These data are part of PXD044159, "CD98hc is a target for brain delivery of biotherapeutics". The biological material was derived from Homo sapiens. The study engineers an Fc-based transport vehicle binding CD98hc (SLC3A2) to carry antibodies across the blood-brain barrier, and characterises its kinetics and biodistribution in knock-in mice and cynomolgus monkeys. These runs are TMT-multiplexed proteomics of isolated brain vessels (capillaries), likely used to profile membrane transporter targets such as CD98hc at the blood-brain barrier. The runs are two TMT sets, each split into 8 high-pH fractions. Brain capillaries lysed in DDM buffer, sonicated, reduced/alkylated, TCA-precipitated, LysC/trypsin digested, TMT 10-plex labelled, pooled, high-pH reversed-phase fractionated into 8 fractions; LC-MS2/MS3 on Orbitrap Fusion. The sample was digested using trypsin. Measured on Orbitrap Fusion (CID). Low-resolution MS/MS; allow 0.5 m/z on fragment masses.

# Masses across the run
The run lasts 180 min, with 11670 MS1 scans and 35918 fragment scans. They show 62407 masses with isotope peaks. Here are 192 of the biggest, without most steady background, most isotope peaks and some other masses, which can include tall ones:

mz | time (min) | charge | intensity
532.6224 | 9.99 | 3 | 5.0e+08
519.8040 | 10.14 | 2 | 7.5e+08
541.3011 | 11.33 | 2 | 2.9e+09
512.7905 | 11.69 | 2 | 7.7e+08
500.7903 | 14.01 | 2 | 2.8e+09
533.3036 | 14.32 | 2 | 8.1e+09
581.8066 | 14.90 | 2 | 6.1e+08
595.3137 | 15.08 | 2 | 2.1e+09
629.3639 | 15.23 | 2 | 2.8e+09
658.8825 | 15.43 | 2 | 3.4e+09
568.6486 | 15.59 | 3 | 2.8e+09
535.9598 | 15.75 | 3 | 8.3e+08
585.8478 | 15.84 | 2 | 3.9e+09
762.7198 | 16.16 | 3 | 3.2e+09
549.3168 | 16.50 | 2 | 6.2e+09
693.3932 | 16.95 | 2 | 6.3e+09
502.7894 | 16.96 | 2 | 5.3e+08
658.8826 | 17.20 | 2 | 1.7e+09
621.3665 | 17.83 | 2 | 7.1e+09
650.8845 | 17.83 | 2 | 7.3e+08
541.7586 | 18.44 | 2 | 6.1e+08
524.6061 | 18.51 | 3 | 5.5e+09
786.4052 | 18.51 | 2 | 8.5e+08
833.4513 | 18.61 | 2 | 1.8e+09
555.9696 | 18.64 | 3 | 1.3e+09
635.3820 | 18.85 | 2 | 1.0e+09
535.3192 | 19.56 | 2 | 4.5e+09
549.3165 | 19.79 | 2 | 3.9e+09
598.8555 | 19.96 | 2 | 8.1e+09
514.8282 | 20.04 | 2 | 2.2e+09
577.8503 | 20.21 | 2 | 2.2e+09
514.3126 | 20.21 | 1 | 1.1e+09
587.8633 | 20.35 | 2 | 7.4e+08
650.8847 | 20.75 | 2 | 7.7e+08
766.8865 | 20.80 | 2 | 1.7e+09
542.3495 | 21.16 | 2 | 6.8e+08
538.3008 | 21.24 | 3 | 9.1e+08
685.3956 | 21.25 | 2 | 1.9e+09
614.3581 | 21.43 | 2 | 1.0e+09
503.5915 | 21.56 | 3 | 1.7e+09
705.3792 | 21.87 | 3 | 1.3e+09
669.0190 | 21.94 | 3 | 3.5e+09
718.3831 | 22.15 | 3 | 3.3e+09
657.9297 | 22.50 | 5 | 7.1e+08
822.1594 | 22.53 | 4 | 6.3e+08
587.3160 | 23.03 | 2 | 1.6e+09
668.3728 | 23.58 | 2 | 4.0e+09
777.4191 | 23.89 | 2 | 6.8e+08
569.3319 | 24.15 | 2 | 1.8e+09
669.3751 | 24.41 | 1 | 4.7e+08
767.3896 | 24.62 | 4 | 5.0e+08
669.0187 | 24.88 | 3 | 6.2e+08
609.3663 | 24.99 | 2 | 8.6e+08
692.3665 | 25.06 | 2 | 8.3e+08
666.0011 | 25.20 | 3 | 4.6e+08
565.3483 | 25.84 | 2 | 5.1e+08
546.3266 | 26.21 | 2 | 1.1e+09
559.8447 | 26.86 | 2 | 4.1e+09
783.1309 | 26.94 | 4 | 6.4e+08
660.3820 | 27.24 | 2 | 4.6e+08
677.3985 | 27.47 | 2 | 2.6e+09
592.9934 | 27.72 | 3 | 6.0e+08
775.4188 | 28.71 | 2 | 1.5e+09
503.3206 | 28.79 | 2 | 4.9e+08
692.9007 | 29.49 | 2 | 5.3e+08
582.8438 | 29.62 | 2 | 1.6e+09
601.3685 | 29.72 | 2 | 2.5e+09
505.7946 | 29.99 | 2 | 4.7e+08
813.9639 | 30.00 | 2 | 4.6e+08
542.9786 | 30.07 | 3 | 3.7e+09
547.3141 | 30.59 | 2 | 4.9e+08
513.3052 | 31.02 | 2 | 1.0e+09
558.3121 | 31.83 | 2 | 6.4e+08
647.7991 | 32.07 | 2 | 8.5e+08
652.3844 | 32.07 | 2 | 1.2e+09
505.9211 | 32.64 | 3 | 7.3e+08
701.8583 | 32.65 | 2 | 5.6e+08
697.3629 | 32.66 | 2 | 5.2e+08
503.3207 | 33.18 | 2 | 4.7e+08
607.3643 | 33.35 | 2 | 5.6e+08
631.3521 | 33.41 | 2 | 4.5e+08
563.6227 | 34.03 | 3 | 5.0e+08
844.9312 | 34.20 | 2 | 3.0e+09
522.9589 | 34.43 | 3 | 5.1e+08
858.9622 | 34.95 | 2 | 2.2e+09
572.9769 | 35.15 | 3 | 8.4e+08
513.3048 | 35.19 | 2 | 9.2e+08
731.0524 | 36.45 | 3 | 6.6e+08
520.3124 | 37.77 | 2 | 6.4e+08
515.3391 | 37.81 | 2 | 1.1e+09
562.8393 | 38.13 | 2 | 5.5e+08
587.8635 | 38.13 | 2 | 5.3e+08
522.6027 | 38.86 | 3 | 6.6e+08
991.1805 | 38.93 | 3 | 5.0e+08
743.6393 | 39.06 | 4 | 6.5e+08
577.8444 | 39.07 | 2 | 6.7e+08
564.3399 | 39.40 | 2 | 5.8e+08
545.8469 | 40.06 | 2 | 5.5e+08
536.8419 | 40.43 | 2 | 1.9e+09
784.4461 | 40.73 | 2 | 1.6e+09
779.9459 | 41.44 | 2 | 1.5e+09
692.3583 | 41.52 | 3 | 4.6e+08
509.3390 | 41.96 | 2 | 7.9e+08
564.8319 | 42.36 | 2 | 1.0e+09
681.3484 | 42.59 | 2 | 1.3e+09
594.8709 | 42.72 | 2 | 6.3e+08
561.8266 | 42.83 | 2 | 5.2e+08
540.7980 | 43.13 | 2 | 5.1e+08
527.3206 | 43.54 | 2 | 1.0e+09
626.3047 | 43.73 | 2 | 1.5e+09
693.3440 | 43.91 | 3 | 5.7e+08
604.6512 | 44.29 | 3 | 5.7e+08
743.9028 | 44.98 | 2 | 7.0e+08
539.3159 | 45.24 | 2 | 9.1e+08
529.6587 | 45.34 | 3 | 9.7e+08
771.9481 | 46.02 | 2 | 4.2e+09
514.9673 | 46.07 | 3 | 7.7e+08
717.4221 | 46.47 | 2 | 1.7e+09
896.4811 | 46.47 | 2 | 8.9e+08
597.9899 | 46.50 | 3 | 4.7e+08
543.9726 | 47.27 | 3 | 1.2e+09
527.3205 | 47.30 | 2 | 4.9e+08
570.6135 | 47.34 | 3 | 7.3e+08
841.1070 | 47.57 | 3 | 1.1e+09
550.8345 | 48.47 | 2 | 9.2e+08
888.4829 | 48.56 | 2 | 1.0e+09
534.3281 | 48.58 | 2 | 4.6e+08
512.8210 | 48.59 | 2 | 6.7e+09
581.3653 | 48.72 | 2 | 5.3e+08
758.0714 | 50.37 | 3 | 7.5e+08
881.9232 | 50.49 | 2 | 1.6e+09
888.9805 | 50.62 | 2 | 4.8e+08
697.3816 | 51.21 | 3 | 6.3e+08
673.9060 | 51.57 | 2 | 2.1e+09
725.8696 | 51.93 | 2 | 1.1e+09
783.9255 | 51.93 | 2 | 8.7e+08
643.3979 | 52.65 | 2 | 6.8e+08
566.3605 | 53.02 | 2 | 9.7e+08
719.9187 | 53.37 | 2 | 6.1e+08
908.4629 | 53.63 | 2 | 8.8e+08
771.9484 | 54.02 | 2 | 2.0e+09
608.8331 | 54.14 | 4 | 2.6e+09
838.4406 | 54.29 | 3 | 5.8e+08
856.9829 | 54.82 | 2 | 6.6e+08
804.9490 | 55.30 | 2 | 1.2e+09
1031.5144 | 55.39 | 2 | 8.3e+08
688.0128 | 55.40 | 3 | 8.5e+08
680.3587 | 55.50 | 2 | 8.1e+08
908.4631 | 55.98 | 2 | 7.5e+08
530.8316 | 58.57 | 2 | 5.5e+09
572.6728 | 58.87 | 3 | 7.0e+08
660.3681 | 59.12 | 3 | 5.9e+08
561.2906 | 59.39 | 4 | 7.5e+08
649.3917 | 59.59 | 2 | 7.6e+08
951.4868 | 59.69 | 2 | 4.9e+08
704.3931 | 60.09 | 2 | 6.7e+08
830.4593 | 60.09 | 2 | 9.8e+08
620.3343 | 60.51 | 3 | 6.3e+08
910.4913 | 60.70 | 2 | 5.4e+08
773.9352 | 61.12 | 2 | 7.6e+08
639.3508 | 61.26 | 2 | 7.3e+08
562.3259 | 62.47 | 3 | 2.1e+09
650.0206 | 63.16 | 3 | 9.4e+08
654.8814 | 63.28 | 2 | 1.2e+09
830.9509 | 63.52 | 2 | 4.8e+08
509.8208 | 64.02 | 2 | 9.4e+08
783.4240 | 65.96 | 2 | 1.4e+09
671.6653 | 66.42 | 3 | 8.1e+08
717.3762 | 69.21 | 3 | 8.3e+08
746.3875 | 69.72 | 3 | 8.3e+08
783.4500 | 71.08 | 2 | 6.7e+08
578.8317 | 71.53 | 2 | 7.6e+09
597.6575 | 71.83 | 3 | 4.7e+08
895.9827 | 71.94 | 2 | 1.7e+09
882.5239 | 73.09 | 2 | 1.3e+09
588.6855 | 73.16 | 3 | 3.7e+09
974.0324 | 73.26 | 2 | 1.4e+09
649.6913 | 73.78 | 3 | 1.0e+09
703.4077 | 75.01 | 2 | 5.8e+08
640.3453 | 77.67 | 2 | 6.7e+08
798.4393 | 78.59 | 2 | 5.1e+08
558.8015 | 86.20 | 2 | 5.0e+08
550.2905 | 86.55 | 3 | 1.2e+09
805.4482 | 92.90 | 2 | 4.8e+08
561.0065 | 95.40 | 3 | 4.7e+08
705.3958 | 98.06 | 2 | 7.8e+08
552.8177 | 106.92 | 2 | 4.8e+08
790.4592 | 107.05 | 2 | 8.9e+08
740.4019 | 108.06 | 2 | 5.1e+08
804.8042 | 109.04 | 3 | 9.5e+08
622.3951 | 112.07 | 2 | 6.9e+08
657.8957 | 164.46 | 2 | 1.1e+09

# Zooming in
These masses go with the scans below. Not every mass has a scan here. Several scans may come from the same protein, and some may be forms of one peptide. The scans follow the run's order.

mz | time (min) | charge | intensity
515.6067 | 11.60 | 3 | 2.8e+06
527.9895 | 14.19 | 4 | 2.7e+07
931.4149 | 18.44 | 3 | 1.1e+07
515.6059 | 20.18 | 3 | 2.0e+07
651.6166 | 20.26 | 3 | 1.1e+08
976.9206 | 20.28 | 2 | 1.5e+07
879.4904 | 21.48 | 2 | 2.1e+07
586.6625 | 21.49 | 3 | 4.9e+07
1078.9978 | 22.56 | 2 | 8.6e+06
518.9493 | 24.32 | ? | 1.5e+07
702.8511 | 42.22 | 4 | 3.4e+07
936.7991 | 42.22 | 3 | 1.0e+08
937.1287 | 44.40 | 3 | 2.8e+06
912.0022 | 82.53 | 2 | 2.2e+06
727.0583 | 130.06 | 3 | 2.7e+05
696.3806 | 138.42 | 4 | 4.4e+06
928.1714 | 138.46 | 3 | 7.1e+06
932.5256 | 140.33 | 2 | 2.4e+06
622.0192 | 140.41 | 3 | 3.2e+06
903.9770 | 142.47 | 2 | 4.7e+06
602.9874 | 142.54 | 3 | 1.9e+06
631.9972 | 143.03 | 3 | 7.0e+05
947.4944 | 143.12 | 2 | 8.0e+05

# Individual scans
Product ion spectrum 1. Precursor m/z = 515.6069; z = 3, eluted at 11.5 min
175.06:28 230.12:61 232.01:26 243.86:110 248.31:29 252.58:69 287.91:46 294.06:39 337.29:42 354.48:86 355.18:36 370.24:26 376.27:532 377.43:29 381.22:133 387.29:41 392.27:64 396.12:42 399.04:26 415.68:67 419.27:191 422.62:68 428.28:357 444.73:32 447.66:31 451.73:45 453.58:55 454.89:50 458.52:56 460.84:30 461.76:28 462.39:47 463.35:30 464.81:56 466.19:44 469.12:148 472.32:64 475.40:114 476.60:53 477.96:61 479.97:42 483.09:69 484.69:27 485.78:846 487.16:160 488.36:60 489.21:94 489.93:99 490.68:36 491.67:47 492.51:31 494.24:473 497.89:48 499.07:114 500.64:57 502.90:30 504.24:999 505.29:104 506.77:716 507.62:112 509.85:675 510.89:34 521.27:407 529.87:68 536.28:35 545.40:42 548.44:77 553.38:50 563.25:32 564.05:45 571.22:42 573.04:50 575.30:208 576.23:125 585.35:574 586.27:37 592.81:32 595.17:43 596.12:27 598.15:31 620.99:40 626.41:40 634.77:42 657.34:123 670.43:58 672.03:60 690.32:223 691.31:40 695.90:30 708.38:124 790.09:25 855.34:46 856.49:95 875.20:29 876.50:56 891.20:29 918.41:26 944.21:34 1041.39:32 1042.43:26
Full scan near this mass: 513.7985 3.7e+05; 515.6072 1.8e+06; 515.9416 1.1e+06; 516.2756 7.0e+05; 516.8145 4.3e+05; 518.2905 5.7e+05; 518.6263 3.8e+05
Putative peptide: HRTEALM[+15.9949]DAQK[+229.1629]
Assignment confidence: 0.99
Source protein: Laminin subunit beta-2 (LAMB2, P55268)
Matched peaks:
b2	294.06
b6²⁺	354.48
y1	376.27
y1 13C	377.43
y5²⁺ or b7-H2O²⁺	419.27
b7²⁺	428.28
b8²⁺	485.78
y2-NH3	487.16
y2-NH3 13C	488.36
y2	504.24
y2 13C	505.29
parent-H2O³⁺	509.85
b9²⁺	521.27
y3	575.30
b10²⁺	585.35
b5	595.17
y4	690.32
b6	708.38
b7	855.34
b9	1041.39
b9 13C	1042.43

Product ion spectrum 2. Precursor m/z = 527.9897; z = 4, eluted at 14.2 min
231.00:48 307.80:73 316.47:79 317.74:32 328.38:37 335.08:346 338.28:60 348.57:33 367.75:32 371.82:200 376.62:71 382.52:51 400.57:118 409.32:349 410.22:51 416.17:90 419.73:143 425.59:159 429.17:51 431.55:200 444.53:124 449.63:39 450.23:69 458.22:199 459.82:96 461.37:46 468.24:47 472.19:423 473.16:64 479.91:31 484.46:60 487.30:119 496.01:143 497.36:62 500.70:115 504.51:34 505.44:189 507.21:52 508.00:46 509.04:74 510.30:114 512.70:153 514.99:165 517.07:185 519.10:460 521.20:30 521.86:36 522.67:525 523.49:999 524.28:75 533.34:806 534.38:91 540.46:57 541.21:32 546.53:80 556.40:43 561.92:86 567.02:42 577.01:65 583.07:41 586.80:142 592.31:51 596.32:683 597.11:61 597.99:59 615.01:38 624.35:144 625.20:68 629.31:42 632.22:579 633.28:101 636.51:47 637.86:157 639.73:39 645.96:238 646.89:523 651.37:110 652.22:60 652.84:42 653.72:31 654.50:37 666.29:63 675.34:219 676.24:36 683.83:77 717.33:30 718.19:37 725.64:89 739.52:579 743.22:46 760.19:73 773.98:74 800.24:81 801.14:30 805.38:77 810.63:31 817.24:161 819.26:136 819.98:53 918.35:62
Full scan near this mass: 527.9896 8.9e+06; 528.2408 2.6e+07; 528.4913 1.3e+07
Putative peptide: [+229.1629]-RGPTC[+57.0215]NEFTGQC[+57.0215]HC[+57.0215]R
Assignment confidence: 0.99
Source protein: Laminin subunit beta-2 (LAMB2, P55268)
Matched peaks:
y2	335.08
y6²⁺	409.32
b6²⁺	458.22
y7²⁺	459.82
y3	472.19
y3 13C	473.16
b7²⁺	522.67
y8²⁺	533.34
b3	540.46
b8²⁺	596.32
b4-NH3	624.35
b4-NH3 13C	625.20
y4	632.22
y4 13C	633.28
b9-H2O²⁺	637.86
y10-H2O²⁺ or b14³⁺	645.96
b9²⁺	646.89
b10²⁺	675.34
b11²⁺	739.52
y5	760.19
y6-NH3	800.24
y6-NH3 13C	801.14
y6	817.24
b12²⁺	819.26
y7	918.35

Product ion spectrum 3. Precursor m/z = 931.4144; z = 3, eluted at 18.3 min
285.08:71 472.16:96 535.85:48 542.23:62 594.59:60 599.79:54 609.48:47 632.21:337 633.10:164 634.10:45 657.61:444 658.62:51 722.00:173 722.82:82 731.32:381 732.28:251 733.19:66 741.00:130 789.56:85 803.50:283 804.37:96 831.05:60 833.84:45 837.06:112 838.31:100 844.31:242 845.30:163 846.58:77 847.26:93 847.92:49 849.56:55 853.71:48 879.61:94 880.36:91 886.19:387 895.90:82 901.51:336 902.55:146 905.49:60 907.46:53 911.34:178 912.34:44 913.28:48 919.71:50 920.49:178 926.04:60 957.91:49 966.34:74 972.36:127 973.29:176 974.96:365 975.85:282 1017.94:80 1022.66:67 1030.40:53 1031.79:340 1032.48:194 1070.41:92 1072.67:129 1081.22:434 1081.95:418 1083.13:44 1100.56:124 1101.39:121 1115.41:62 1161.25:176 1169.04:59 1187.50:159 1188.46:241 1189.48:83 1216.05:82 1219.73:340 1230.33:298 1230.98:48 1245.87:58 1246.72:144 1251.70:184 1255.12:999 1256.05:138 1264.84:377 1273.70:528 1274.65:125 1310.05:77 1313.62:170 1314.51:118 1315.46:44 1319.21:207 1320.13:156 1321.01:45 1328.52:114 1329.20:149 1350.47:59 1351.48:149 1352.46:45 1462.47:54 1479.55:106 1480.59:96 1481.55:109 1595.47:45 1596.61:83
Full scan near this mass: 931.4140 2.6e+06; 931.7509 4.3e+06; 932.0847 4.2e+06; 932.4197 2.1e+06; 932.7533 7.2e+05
Putative peptide: [+229.1629]-HFATSC[+57.0215]HQDEYSQQIVC[+57.0215]HC[+57.0215]R
Assignment confidence: 0.99
Source protein: Laminin subunit beta-2 (LAMB2, P55268)
Matched peaks:
y3	472.16
b8²⁺	599.79
y4	632.21
y4 13C	633.10
b9²⁺	657.61
b10²⁺	722.00
y5	731.32
b11²⁺	803.50
y6	844.31
y6 13C	845.30
b12²⁺	847.26
a6	905.49
b13²⁺	911.34
y7	972.36
b14²⁺	974.96
b15²⁺	1031.79
b7	1070.41
b16²⁺	1081.22
y8	1100.56
b17²⁺	1161.25
y9	1187.50
b9	1313.62
b9 13C	1314.51
y10	1350.47
y11	1479.55
y11 13C	1480.59

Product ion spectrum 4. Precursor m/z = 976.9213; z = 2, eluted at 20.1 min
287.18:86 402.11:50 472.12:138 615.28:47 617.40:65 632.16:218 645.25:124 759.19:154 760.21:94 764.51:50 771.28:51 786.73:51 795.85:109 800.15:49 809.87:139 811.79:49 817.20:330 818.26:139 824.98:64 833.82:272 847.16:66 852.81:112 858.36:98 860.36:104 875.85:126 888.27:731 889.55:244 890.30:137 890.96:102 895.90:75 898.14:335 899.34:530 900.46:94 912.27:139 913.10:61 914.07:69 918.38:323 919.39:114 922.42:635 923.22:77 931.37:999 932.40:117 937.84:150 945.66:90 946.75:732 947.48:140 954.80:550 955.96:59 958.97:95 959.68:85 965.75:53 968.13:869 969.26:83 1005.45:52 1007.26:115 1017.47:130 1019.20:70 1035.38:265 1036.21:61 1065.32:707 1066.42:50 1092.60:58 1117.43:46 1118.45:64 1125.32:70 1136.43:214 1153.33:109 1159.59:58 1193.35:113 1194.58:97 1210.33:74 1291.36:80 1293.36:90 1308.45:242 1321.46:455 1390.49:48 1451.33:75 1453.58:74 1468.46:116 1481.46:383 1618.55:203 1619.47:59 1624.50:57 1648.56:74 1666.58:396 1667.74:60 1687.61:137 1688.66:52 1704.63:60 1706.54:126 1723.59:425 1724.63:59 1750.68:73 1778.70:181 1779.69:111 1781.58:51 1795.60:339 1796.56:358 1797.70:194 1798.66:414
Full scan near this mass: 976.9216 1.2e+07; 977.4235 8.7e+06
Compared with scan 2, the neutral mass is about 156.10 Da lighter. The peaks in common include that scan's y3, y4, y5, y6 and y7.
Putative peptide: [+229.1629]-GPTC[+57.0215]NEFTGQC[+57.0215]HC[+57.0215]R
Assignment confidence: 0.99
Source protein: Laminin subunit beta-2 (LAMB2, P55268)
Matched peaks:
b1	287.18
y3	472.12
y4	632.16
b4	645.25
b5	759.19
y5	760.21
y6-NH3	800.15
b12²⁺	809.87
y6	817.20
y6 13C	818.26
y13²⁺	833.82
a6	860.36
b6	888.27
y7	918.38
y7 13C	919.39
parent-H2O²⁺	968.13
b7	1035.38
b7 13C	1036.21
y8	1065.32
y8 13C	1066.42
b8-H2O	1118.45
b8	1136.43
b9	1193.35
y10-NH3	1291.36
y10	1308.45
b10	1321.46
y11-NH3	1451.33
a11	1453.58
y11	1468.46
b11	1481.46
b12	1618.55
b12 13C	1619.47
y13-H2O	1648.56
y13	1666.58
y13 13C	1667.74
a13	1750.68
b13	1778.70
b13 13C	1779.69

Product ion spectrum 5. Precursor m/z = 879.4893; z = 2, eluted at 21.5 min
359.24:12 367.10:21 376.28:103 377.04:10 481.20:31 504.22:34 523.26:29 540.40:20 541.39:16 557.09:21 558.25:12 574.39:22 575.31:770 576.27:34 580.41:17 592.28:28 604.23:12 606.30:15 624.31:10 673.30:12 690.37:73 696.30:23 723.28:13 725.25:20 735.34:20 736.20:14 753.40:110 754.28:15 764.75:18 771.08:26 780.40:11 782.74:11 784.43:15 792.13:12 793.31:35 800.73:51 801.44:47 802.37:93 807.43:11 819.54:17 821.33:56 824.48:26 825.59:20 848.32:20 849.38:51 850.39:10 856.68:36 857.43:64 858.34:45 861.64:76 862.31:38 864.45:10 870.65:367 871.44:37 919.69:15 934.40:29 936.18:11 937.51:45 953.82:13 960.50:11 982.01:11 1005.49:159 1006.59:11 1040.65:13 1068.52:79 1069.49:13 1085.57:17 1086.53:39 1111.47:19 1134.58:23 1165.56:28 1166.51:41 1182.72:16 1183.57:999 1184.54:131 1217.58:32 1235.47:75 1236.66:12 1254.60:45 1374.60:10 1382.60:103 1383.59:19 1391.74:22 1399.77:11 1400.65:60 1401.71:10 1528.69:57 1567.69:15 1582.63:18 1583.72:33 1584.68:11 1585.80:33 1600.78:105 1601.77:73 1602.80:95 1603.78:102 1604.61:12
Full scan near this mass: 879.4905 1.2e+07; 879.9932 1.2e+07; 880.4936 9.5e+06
Relative to scan 1, this peptide measures about 213.17 Da heavier. The peaks in common include that scan's y1, y2, y3 and y4. Moved by the same mass: scan 1's b7 to 1068.52, b9 to 1254.60.
Putative peptide: [+229.1629]-HRTEALMDAQK[+229.1629]
Assignment confidence: 0.99
Source protein: Laminin subunit beta-2 (LAMB2, P55268)
Matched peaks:
b1	367.10
y1	376.28
y2	504.22
b2	523.26
y3	575.31
y3 13C	576.27
y4	690.37
y10²⁺	696.30
b4	753.40
b4 13C	754.28
y5	821.33
b5	824.48
parent-H2O²⁺	870.65
y6	934.40
b6	937.51
y7	1005.49
y7 13C	1006.59
b7	1068.52
b7 13C	1069.49
y8	1134.58
b8-H2O	1165.56
b8-NH3	1166.51
b8	1183.57
b8 13C	1184.54
y9-H2O	1217.58
b9	1254.60
b10	1382.60
b10 13C	1383.59
y10	1391.74

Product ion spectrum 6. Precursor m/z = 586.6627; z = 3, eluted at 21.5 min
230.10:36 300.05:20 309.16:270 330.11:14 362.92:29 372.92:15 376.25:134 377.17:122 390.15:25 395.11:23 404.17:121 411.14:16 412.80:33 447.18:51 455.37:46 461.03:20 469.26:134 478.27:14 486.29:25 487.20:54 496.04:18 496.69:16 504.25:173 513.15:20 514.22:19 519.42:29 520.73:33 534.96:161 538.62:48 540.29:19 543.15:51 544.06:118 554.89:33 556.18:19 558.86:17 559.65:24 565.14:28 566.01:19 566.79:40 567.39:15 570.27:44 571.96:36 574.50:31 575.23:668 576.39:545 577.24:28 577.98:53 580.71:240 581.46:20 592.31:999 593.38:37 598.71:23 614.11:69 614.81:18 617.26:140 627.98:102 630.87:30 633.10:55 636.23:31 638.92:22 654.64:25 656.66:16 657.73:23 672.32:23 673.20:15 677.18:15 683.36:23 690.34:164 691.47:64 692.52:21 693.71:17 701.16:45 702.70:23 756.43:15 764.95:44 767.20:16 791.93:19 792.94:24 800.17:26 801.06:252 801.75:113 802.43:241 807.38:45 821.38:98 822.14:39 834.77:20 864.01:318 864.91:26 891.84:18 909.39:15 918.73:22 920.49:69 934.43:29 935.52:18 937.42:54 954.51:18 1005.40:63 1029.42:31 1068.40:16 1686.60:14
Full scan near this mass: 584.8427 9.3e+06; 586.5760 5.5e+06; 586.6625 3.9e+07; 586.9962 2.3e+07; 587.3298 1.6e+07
Same neutral mass as scan 5, in a different charge state and at about the same time. The peaks in common include that scan's b6, y1, y2, y3, y4, y5, y6 and y7.
Putative peptide: [+229.1629]-HRTEALMDAQK[+229.1629]
Assignment confidence: 0.99
Source protein: Laminin subunit beta-2 (LAMB2, P55268)
Matched peaks:
y1	376.25
b5-NH3²⁺ or b5-H2O²⁺	404.17
b5²⁺	412.80
b6²⁺	469.26
y2-H2O	486.29
y2-NH3	487.20
y2	504.25
b7²⁺	534.96
y3	575.23
parent-H2O³⁺	580.71
b8²⁺	592.31
b9²⁺	627.98
y4-H2O	672.32
y4	690.34
y4 13C	691.47
b5-NH3	807.38
y5	821.38
b6-NH3	920.49
y6	934.43
y6 13C	935.52
b6	937.42
y7	1005.40

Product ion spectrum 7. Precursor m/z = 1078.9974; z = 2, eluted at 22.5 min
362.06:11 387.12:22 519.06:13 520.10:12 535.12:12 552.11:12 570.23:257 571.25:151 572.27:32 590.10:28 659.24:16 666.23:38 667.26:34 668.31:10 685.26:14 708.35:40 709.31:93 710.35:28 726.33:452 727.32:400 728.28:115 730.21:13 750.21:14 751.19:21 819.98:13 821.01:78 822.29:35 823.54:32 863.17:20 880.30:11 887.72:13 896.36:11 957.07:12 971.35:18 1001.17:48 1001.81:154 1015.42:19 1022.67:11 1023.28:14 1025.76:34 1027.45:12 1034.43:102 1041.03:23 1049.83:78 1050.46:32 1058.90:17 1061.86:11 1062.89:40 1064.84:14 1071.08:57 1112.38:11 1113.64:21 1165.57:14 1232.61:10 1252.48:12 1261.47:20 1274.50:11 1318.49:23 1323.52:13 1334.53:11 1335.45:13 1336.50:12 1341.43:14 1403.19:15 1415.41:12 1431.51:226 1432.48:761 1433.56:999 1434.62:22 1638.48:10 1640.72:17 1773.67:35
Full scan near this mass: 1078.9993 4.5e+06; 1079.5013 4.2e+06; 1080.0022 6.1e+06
Putative peptide: [+229.1629]-C[+57.0215]EAC[+57.0215]APGHFGDPSRPGGR
Assignment confidence: 0.90
Source protein: Laminin subunit beta-2 (LAMB2, P55268)
Matched peaks:
b3	590.10
y7-H2O	708.35
y7-NH3	709.31
y7-NH3 13C	710.35
y7	726.33
y8-H2O	823.54
y13-H2O	1318.49
b11	1431.51

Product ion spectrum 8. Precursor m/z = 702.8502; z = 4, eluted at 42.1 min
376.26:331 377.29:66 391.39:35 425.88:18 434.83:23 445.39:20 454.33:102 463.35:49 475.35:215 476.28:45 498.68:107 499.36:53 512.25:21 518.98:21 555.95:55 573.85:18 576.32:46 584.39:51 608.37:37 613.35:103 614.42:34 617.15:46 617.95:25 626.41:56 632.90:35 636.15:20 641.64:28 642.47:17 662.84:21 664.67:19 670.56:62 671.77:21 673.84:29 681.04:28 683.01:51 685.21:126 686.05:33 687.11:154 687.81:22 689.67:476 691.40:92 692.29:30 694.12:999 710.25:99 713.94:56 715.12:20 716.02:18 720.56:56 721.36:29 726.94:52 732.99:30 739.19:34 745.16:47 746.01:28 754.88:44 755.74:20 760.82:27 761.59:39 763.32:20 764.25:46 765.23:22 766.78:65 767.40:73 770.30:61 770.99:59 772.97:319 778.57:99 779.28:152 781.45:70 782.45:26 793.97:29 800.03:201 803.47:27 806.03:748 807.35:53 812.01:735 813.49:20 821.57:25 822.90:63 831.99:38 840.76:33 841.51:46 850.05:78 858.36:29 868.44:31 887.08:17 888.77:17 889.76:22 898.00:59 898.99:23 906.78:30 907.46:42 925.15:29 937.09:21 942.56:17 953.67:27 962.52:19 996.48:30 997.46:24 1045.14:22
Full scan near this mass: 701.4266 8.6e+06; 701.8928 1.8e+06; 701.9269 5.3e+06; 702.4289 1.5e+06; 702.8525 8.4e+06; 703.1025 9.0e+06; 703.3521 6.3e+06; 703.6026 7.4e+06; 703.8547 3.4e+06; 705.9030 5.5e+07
Putative peptide: [+229.1629]-APNTPASGANGDGSMSQTQSGSTVK[+229.1629]
Assignment confidence: 0.99
Source protein: Protease 1 (P15636, Achromobacter lyticus), a common contaminant
Matched peaks:
y1	376.26
y1 13C	377.29
y2	475.35
y2 13C	476.28
b9²⁺	498.68
b3	512.25
y3	576.32
b4	613.35
b4 13C	614.42
b15²⁺	779.28
b6	781.45
b6 13C	782.45
b7	868.44
b9	996.48
b9 13C	997.46

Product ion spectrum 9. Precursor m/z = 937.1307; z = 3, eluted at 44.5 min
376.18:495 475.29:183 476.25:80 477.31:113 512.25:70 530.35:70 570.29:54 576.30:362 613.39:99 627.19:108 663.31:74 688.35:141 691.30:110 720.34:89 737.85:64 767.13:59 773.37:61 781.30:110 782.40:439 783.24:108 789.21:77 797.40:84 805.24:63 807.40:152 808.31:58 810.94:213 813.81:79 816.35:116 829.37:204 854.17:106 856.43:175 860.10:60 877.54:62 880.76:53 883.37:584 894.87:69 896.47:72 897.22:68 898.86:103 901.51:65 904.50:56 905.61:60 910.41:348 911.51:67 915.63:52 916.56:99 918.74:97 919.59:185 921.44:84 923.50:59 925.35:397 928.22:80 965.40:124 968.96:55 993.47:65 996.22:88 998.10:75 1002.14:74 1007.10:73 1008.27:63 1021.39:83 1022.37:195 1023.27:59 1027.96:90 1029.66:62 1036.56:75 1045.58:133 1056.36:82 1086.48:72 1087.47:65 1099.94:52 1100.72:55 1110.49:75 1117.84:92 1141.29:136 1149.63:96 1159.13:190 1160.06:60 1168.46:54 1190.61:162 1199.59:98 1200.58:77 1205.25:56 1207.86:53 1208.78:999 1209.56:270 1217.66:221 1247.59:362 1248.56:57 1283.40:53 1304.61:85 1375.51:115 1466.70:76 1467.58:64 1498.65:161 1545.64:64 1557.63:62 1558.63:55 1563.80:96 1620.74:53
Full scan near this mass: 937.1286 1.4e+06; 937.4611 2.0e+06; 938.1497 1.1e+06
Relative to scan 8, this peptide measures about 1.00 Da heavier. Shared peaks include scan 8's b3, b4, b6, y1, y2 and y3.
Putative peptide: [+229.1629]-APNTPASGAN[+0.9840]GDGSMSQTQSGSTVK[+229.1629]
Assignment confidence: 0.75
Competing matches: [+229.1629]-APNTPASGANGDGSMSQ[+0.9840]TQSGSTVK[+229.1629] 0.15
Same sequence; the site is what is uncertain.
Source protein: Protease 1 (P15636, Achromobacter lyticus), a common contaminant
Matched peaks, taking the likeliest candidate:
y1	376.18
y2	475.29
y2 13C	476.25
b3	512.25
y3	576.30
b4	613.39
y4	663.31
y5	720.34
b6	781.30
y6	807.40
y6 13C	808.31
y16-NH3²⁺ or y16-H2O²⁺	898.86
b8	925.35
b20²⁺	1045.58
b22²⁺	1117.84
y22²⁺	1149.63
b23-H2O²⁺	1159.13
b11	1168.46
b24-H2O²⁺	1208.78
b24²⁺	1217.66
b12	1283.40

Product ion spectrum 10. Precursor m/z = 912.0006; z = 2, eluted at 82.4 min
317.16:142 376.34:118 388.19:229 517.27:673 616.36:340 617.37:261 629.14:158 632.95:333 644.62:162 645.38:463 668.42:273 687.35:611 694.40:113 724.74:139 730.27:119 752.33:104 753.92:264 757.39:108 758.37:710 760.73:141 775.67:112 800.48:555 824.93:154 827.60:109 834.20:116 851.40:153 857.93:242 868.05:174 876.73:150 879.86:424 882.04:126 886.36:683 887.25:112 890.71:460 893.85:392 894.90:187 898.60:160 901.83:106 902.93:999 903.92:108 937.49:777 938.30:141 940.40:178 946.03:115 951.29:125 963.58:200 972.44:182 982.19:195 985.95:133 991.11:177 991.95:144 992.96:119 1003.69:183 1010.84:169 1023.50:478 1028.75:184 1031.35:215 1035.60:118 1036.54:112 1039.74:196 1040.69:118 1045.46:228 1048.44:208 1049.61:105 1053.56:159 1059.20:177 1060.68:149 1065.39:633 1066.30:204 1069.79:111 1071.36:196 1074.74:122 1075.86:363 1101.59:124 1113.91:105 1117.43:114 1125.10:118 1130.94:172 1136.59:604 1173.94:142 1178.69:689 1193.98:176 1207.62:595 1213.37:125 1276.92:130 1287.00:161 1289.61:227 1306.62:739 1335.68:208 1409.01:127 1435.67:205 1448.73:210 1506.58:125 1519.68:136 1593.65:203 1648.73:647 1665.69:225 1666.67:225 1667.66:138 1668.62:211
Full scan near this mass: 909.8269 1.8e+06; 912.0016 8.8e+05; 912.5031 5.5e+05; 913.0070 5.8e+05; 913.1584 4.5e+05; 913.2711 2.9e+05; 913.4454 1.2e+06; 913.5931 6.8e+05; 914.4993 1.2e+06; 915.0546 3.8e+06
Putative peptide: [+229.1629]-SAEQIQHLAGAIAER
Assignment confidence: 0.99
Source protein: Laminin subunit beta-2 (LAMB2, P55268)
Matched peaks:
b1	317.16
b2	388.19
b3	517.27
y6	616.36
b10²⁺	632.95
b4	645.38
y7	687.35
y14²⁺	753.92
b5	758.37
y8	800.48
b6	886.36
b6 13C	887.25
parent-H2O²⁺	902.93
y9	937.49
y9 13C	938.30
b7	1023.50
y10	1065.39
y10 13C	1066.30
b8	1136.59
y11	1178.69
b9	1207.62
y12	1306.62
b11	1335.68
y13	1435.67
b12	1448.73
b14	1648.73

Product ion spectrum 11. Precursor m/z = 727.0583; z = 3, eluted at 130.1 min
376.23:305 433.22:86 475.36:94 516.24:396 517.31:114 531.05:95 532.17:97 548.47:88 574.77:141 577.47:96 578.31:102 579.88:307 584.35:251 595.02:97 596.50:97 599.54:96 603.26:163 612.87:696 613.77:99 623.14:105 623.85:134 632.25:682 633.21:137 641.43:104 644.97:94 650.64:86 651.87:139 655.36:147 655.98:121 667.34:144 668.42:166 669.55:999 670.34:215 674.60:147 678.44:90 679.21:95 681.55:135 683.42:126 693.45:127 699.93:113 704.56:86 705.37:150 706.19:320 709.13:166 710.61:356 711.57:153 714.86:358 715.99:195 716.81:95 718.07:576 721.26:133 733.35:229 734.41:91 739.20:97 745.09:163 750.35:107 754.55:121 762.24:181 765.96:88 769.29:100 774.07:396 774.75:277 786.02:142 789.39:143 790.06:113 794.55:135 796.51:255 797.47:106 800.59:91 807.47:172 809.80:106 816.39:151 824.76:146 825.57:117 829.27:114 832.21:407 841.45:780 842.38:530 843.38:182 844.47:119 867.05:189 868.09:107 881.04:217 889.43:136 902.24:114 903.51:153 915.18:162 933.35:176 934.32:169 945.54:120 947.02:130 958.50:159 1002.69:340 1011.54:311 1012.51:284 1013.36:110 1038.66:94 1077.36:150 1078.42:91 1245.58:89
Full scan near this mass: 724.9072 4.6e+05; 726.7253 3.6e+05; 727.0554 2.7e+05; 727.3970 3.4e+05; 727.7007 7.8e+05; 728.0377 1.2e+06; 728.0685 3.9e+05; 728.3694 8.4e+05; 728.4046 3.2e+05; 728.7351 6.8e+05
Putative peptide: [+229.1629]-GTEDITSPHGIPLDLLDR at M+1
Assignment confidence: 0.90
Source protein: RuvB-like 1 (RUVBL1, Q9Y265)
Matched peaks:
y4	516.24
y10²⁺	574.77
b9²⁺	584.35
b10²⁺	612.87
b4	632.25
b4 13C	633.21
b11²⁺	669.55
b12²⁺	718.07
y14²⁺	774.07
b14²⁺	832.21
y7	841.45
y7 13C	842.38
b7	933.35
b17²⁺	1002.69
y9	1011.54
y11	1245.58

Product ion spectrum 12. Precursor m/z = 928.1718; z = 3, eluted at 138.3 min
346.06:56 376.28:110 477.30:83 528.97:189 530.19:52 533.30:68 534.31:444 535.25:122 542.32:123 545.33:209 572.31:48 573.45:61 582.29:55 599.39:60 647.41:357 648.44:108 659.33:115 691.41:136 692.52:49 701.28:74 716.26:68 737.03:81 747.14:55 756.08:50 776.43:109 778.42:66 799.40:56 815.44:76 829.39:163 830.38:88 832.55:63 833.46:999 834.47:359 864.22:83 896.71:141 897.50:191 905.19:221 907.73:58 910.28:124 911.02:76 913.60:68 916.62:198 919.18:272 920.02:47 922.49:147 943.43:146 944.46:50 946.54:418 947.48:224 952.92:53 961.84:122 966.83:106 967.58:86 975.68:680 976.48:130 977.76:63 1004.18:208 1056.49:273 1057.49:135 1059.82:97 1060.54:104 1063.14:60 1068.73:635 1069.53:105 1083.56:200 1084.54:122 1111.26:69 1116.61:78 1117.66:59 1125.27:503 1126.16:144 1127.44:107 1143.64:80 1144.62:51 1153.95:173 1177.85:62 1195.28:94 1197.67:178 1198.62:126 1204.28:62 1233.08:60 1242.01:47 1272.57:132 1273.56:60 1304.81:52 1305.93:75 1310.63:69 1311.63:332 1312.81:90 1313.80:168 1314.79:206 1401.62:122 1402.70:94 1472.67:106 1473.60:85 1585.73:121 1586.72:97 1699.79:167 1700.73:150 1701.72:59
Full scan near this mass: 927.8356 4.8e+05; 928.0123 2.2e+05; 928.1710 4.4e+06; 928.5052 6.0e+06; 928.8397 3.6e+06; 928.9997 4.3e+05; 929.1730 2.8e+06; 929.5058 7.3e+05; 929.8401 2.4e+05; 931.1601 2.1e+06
Putative peptide: [+229.1629]-AQTEGINISEEALNHLGEIGTK[+229.1629]
Assignment confidence: 0.99
Source protein: RuvB-like 1 (RUVBL1, Q9Y265)
Matched peaks:
y1	376.28
y2	477.30
y3	534.31
y3 13C	535.25
y8²⁺	542.32
y9²⁺	599.39
y4	647.41
y4 13C	648.44
b4	659.33
y11²⁺	691.41
b11²⁺	701.28
b5	716.26
b12²⁺	737.03
y12²⁺	756.08
y5	776.43
y6-H2O	815.44
b6	829.39
b6 13C	830.38
y6	833.46
y6 13C	834.47
y14²⁺	864.22
b15²⁺	919.18
parent-H2O³⁺	922.49
b7	943.43
b7 13C	944.46
y7	946.54
y7 13C	947.48
b16²⁺	975.68
y16²⁺	977.76
b17²⁺	1004.18
b8	1056.49
b8 13C	1057.49
b18²⁺	1068.73
y8	1083.56
y8 13C	1084.54
b19²⁺	1125.27
y19²⁺	1127.44
b9	1143.64
b20²⁺	1153.95
y20²⁺	1177.85
b21-H2O²⁺	1195.28
y9	1197.67
y9 13C	1198.62
b21²⁺	1204.28
b10	1272.57
b10 13C	1273.56
y10	1310.63
b11	1401.62
b11 13C	1402.70
b12	1472.67
b12 13C	1473.60
b13	1585.73
b13 13C	1586.72
b14	1699.79
b14 13C	1700.73

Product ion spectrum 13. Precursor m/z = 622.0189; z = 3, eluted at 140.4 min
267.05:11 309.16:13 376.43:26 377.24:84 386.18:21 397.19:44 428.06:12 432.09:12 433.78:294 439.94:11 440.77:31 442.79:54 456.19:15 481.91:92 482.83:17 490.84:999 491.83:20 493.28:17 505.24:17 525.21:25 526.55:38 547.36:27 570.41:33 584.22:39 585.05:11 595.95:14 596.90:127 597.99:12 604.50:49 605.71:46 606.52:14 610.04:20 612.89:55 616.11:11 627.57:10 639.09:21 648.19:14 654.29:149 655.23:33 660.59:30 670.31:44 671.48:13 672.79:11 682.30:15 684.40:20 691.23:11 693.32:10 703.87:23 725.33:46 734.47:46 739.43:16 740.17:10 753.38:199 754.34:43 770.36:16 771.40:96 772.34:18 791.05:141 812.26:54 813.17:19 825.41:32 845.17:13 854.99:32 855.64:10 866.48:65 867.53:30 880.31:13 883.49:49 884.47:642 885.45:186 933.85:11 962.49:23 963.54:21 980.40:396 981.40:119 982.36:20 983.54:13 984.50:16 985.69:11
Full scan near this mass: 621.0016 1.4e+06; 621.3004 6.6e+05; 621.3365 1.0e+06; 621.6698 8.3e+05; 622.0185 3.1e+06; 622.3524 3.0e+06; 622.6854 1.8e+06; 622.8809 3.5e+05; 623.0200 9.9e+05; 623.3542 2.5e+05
Putative peptide: [+229.1629]-VLELSIPASAEQIQH
Assignment confidence: 0.99
Source protein: Laminin subunit beta-2 (LAMB2, P55268)
Matched peaks:
y3	397.19
y9-H2O²⁺	481.91
y9²⁺	490.84
y4	525.21
y10²⁺	547.36
b9²⁺	570.41
b10-H2O²⁺	596.90
y5	654.29
y5 13C	655.23
b11²⁺	670.31
b4	684.40
y6	725.33
b12²⁺	734.47
b5-H2O	753.38
b5-H2O 13C	754.34
b5	771.40
b5 13C	772.34
b13²⁺	791.05
y7	812.26
y7 13C	813.17
b14²⁺	854.99
b6-H2O	866.48
b6-H2O 13C	867.53
y8	883.49
b6	884.47
b6 13C	885.45
y9	980.40
y9 13C	981.40

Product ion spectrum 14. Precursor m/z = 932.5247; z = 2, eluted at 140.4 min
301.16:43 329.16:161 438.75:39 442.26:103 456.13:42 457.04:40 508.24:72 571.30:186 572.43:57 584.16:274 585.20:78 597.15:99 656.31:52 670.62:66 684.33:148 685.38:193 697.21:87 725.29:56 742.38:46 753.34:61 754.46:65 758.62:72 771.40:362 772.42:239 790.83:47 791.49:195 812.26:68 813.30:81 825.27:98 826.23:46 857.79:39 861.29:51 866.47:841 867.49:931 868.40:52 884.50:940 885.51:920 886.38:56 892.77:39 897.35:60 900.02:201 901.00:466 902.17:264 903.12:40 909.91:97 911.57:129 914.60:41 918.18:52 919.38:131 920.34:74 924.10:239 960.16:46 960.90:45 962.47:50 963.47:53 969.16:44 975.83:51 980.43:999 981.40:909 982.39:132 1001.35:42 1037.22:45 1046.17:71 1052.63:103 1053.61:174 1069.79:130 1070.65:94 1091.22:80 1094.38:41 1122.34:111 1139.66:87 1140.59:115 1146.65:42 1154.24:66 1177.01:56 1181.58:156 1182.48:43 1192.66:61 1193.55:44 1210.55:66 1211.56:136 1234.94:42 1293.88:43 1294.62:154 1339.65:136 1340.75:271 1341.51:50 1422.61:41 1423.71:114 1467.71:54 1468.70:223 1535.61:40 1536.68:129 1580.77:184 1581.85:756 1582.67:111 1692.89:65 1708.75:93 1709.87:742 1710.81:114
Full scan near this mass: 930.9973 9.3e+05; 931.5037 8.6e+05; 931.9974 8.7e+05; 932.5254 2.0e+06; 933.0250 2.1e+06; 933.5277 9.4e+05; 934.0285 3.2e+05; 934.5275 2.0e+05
The same neutral mass as scan 13, in a different charge state and at about the same time. Recurring here: that scan's b4, b5, b6, y6, y7 and y9.
Putative peptide: [+229.1629]-VLELSIPASAEQIQH
Assignment confidence: 0.99
Source protein: Laminin subunit beta-2 (LAMB2, P55268)
Matched peaks:
a1	301.16
b1	329.16
b2	442.26
y4-NH3	508.24
b3	571.30
b3 13C	572.43
a4	656.31
b4	684.33
y6	725.29
b5-H2O	753.34
b5	771.40
y7	812.26
b6-H2O	866.47
b6	884.50
y9-H2O	962.47
y9	980.43
b8	1052.63
b9	1139.66
b10-H2O	1192.66
b10-H2O 13C	1193.55
b10	1210.55
b11	1339.65
y13	1422.61
b12	1467.71
b13	1580.77

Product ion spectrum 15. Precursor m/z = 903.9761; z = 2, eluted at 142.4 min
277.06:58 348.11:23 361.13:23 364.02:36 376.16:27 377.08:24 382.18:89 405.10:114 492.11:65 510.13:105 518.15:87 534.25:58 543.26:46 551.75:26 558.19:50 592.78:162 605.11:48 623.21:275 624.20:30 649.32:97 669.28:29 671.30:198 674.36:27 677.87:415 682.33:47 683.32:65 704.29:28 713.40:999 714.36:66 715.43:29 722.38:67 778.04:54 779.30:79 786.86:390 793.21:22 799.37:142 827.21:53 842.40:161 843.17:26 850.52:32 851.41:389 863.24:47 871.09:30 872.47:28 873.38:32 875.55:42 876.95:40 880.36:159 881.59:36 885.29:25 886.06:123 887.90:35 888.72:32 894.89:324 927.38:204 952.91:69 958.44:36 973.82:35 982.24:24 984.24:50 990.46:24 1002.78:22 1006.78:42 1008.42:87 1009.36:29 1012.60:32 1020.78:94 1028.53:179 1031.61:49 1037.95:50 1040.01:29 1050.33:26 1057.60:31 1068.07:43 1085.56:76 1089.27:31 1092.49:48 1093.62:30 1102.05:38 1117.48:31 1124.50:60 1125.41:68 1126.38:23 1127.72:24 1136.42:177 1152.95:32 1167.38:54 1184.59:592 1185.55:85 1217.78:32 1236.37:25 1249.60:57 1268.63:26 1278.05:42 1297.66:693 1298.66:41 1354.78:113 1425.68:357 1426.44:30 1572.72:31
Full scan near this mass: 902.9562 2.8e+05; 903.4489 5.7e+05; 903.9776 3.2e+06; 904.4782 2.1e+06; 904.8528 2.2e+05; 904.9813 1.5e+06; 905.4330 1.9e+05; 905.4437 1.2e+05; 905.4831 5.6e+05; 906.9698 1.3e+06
Putative peptide: [+229.1629]-AQELQQTGVLGAFES
Assignment confidence: 0.99
Source protein: Laminin subunit beta-2 (LAMB2, P55268)
Matched peaks:
y3-H2O	364.02
y3	382.18
y5-H2O	492.11
y5	510.13
b3	558.19
y6	623.21
y6 13C	624.20
b4	671.30
y7-H2O	704.29
y7	722.38
y8	779.30
b5	799.37
y9	880.36
parent-H2O²⁺	894.89
b6	927.38
y10-H2O	990.46
y10	1008.42
y10 13C	1009.36
b7	1028.53
b8	1085.56
y11	1136.42
b9	1184.59
b9 13C	1185.55
y12	1249.60
b10	1297.66
b10 13C	1298.66
b11	1354.78
b12	1425.68
b13	1572.72

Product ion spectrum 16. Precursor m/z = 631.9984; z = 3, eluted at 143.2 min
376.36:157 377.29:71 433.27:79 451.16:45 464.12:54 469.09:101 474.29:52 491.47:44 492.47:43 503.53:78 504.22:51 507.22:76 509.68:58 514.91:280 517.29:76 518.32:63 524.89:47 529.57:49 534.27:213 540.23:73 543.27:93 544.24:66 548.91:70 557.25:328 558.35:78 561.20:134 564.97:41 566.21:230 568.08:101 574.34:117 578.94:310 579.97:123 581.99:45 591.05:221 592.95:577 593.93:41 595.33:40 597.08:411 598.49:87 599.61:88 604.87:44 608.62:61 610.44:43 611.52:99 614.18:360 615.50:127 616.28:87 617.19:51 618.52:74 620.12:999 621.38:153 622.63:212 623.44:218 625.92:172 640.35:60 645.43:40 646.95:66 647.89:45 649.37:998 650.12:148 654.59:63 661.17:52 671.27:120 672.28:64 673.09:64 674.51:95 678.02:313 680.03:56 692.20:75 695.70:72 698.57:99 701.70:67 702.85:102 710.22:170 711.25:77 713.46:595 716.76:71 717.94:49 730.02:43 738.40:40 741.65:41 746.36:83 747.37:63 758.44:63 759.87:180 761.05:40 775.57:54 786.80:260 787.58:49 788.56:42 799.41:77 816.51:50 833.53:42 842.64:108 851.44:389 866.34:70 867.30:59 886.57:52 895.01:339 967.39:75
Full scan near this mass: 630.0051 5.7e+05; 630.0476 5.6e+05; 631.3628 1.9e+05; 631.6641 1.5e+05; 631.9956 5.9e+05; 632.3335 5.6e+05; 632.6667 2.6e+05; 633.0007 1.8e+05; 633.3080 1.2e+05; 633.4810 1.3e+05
Compared with scan 15, this peptide measures about 87.04 Da heavier. Shared peaks include that scan's b4 and b5. Shifted by that mass: scan 15's y3 to 469.09 (y4 here), y5 to 597.08 (y6 here), y6 to 710.22 (y7 here), y8 to 866.34 (y9 here), y9 to 967.39 (y10 here).
Putative peptide: [+229.1629]-AQELQQTGVLGAFESS
Assignment confidence: 0.90
Source protein: Laminin subunit beta-2 (LAMB2, P55268)
Matched peaks:
y4	469.09
b8²⁺	543.27
b9²⁺	592.95
y6	597.08
b10²⁺	649.37
b4	671.27
b4 13C	672.28
b11²⁺	678.02
y7	710.22
y7 13C	711.25
b12²⁺	713.46
b13²⁺	786.80
b5	799.41
b14-H2O²⁺	842.64
b14²⁺	851.44
y9	866.34
b15²⁺	895.01
y10	967.39

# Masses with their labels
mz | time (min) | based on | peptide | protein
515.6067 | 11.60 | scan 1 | HRTEALM[+15.9949]DAQK[+229.1629] | LAMB2
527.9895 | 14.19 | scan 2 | [+229.1629]-RGPTC[+57.0215]NEFTGQC[+57.0215]HC[+57.0215]R | LAMB2
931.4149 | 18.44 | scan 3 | [+229.1629]-HFATSC[+57.0215]HQDEYSQQIVC[+57.0215]HC[+57.0215]R | LAMB2
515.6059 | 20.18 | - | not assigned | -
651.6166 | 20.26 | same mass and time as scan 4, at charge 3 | [+229.1629]-GPTC[+57.0215]NEFTGQC[+57.0215]HC[+57.0215]R | LAMB2
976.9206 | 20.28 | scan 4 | [+229.1629]-GPTC[+57.0215]NEFTGQC[+57.0215]HC[+57.0215]R | LAMB2
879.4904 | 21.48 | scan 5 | [+229.1629]-HRTEALMDAQK[+229.1629] | LAMB2
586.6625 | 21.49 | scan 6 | [+229.1629]-HRTEALMDAQK[+229.1629] | LAMB2
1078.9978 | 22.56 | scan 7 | [+229.1629]-C[+57.0215]EAC[+57.0215]APGHFGDPSRPGGR | LAMB2
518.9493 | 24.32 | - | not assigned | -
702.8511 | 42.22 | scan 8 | [+229.1629]-APNTPASGANGDGSMSQTQSGSTVK[+229.1629] | Protease 1 (P15636) of Achromobacter lyticus, a contaminant
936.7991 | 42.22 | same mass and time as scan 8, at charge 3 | [+229.1629]-APNTPASGANGDGSMSQTQSGSTVK[+229.1629] | Protease 1 (P15636) of Achromobacter lyticus, a contaminant
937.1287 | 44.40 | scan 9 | [+229.1629]-APNTPASGAN[+0.9840]GDGSMSQTQSGSTVK[+229.1629] (site uncertain) | Protease 1 (P15636) of Achromobacter lyticus, a contaminant
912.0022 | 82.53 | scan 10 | [+229.1629]-SAEQIQHLAGAIAER | LAMB2
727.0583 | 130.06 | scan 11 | [+229.1629]-GTEDITSPHGIPLDLLDR at M+1 | RUVBL1
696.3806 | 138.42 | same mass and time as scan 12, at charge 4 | [+229.1629]-AQTEGINISEEALNHLGEIGTK[+229.1629] | RUVBL1
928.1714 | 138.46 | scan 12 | [+229.1629]-AQTEGINISEEALNHLGEIGTK[+229.1629] | RUVBL1
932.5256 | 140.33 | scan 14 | [+229.1629]-VLELSIPASAEQIQH | LAMB2
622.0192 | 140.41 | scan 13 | [+229.1629]-VLELSIPASAEQIQH | LAMB2
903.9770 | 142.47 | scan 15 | [+229.1629]-AQELQQTGVLGAFES | LAMB2
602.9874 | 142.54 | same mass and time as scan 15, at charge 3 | [+229.1629]-AQELQQTGVLGAFES | LAMB2
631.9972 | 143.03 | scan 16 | [+229.1629]-AQELQQTGVLGAFESS | LAMB2
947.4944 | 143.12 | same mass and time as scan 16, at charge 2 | [+229.1629]-AQELQQTGVLGAFESS | LAMB2

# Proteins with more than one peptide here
- Scans 1, 2, 3, 4, 5, 6, 7, 10, 13, 14, 15 and 16: 9 peptides of Laminin subunit beta-2 (LAMB2, P55268). These scans cover residues 938-957, 965-982, 1103-1117, 1215-1230, 1366-1376 and 1540-1562 of its 1798 residues.
- Scans 11 and 12: 2 peptides of RuvB-like 1 (RUVBL1, Q9Y265). These scans cover residues 340-357 and 379-400 of its 456 residues.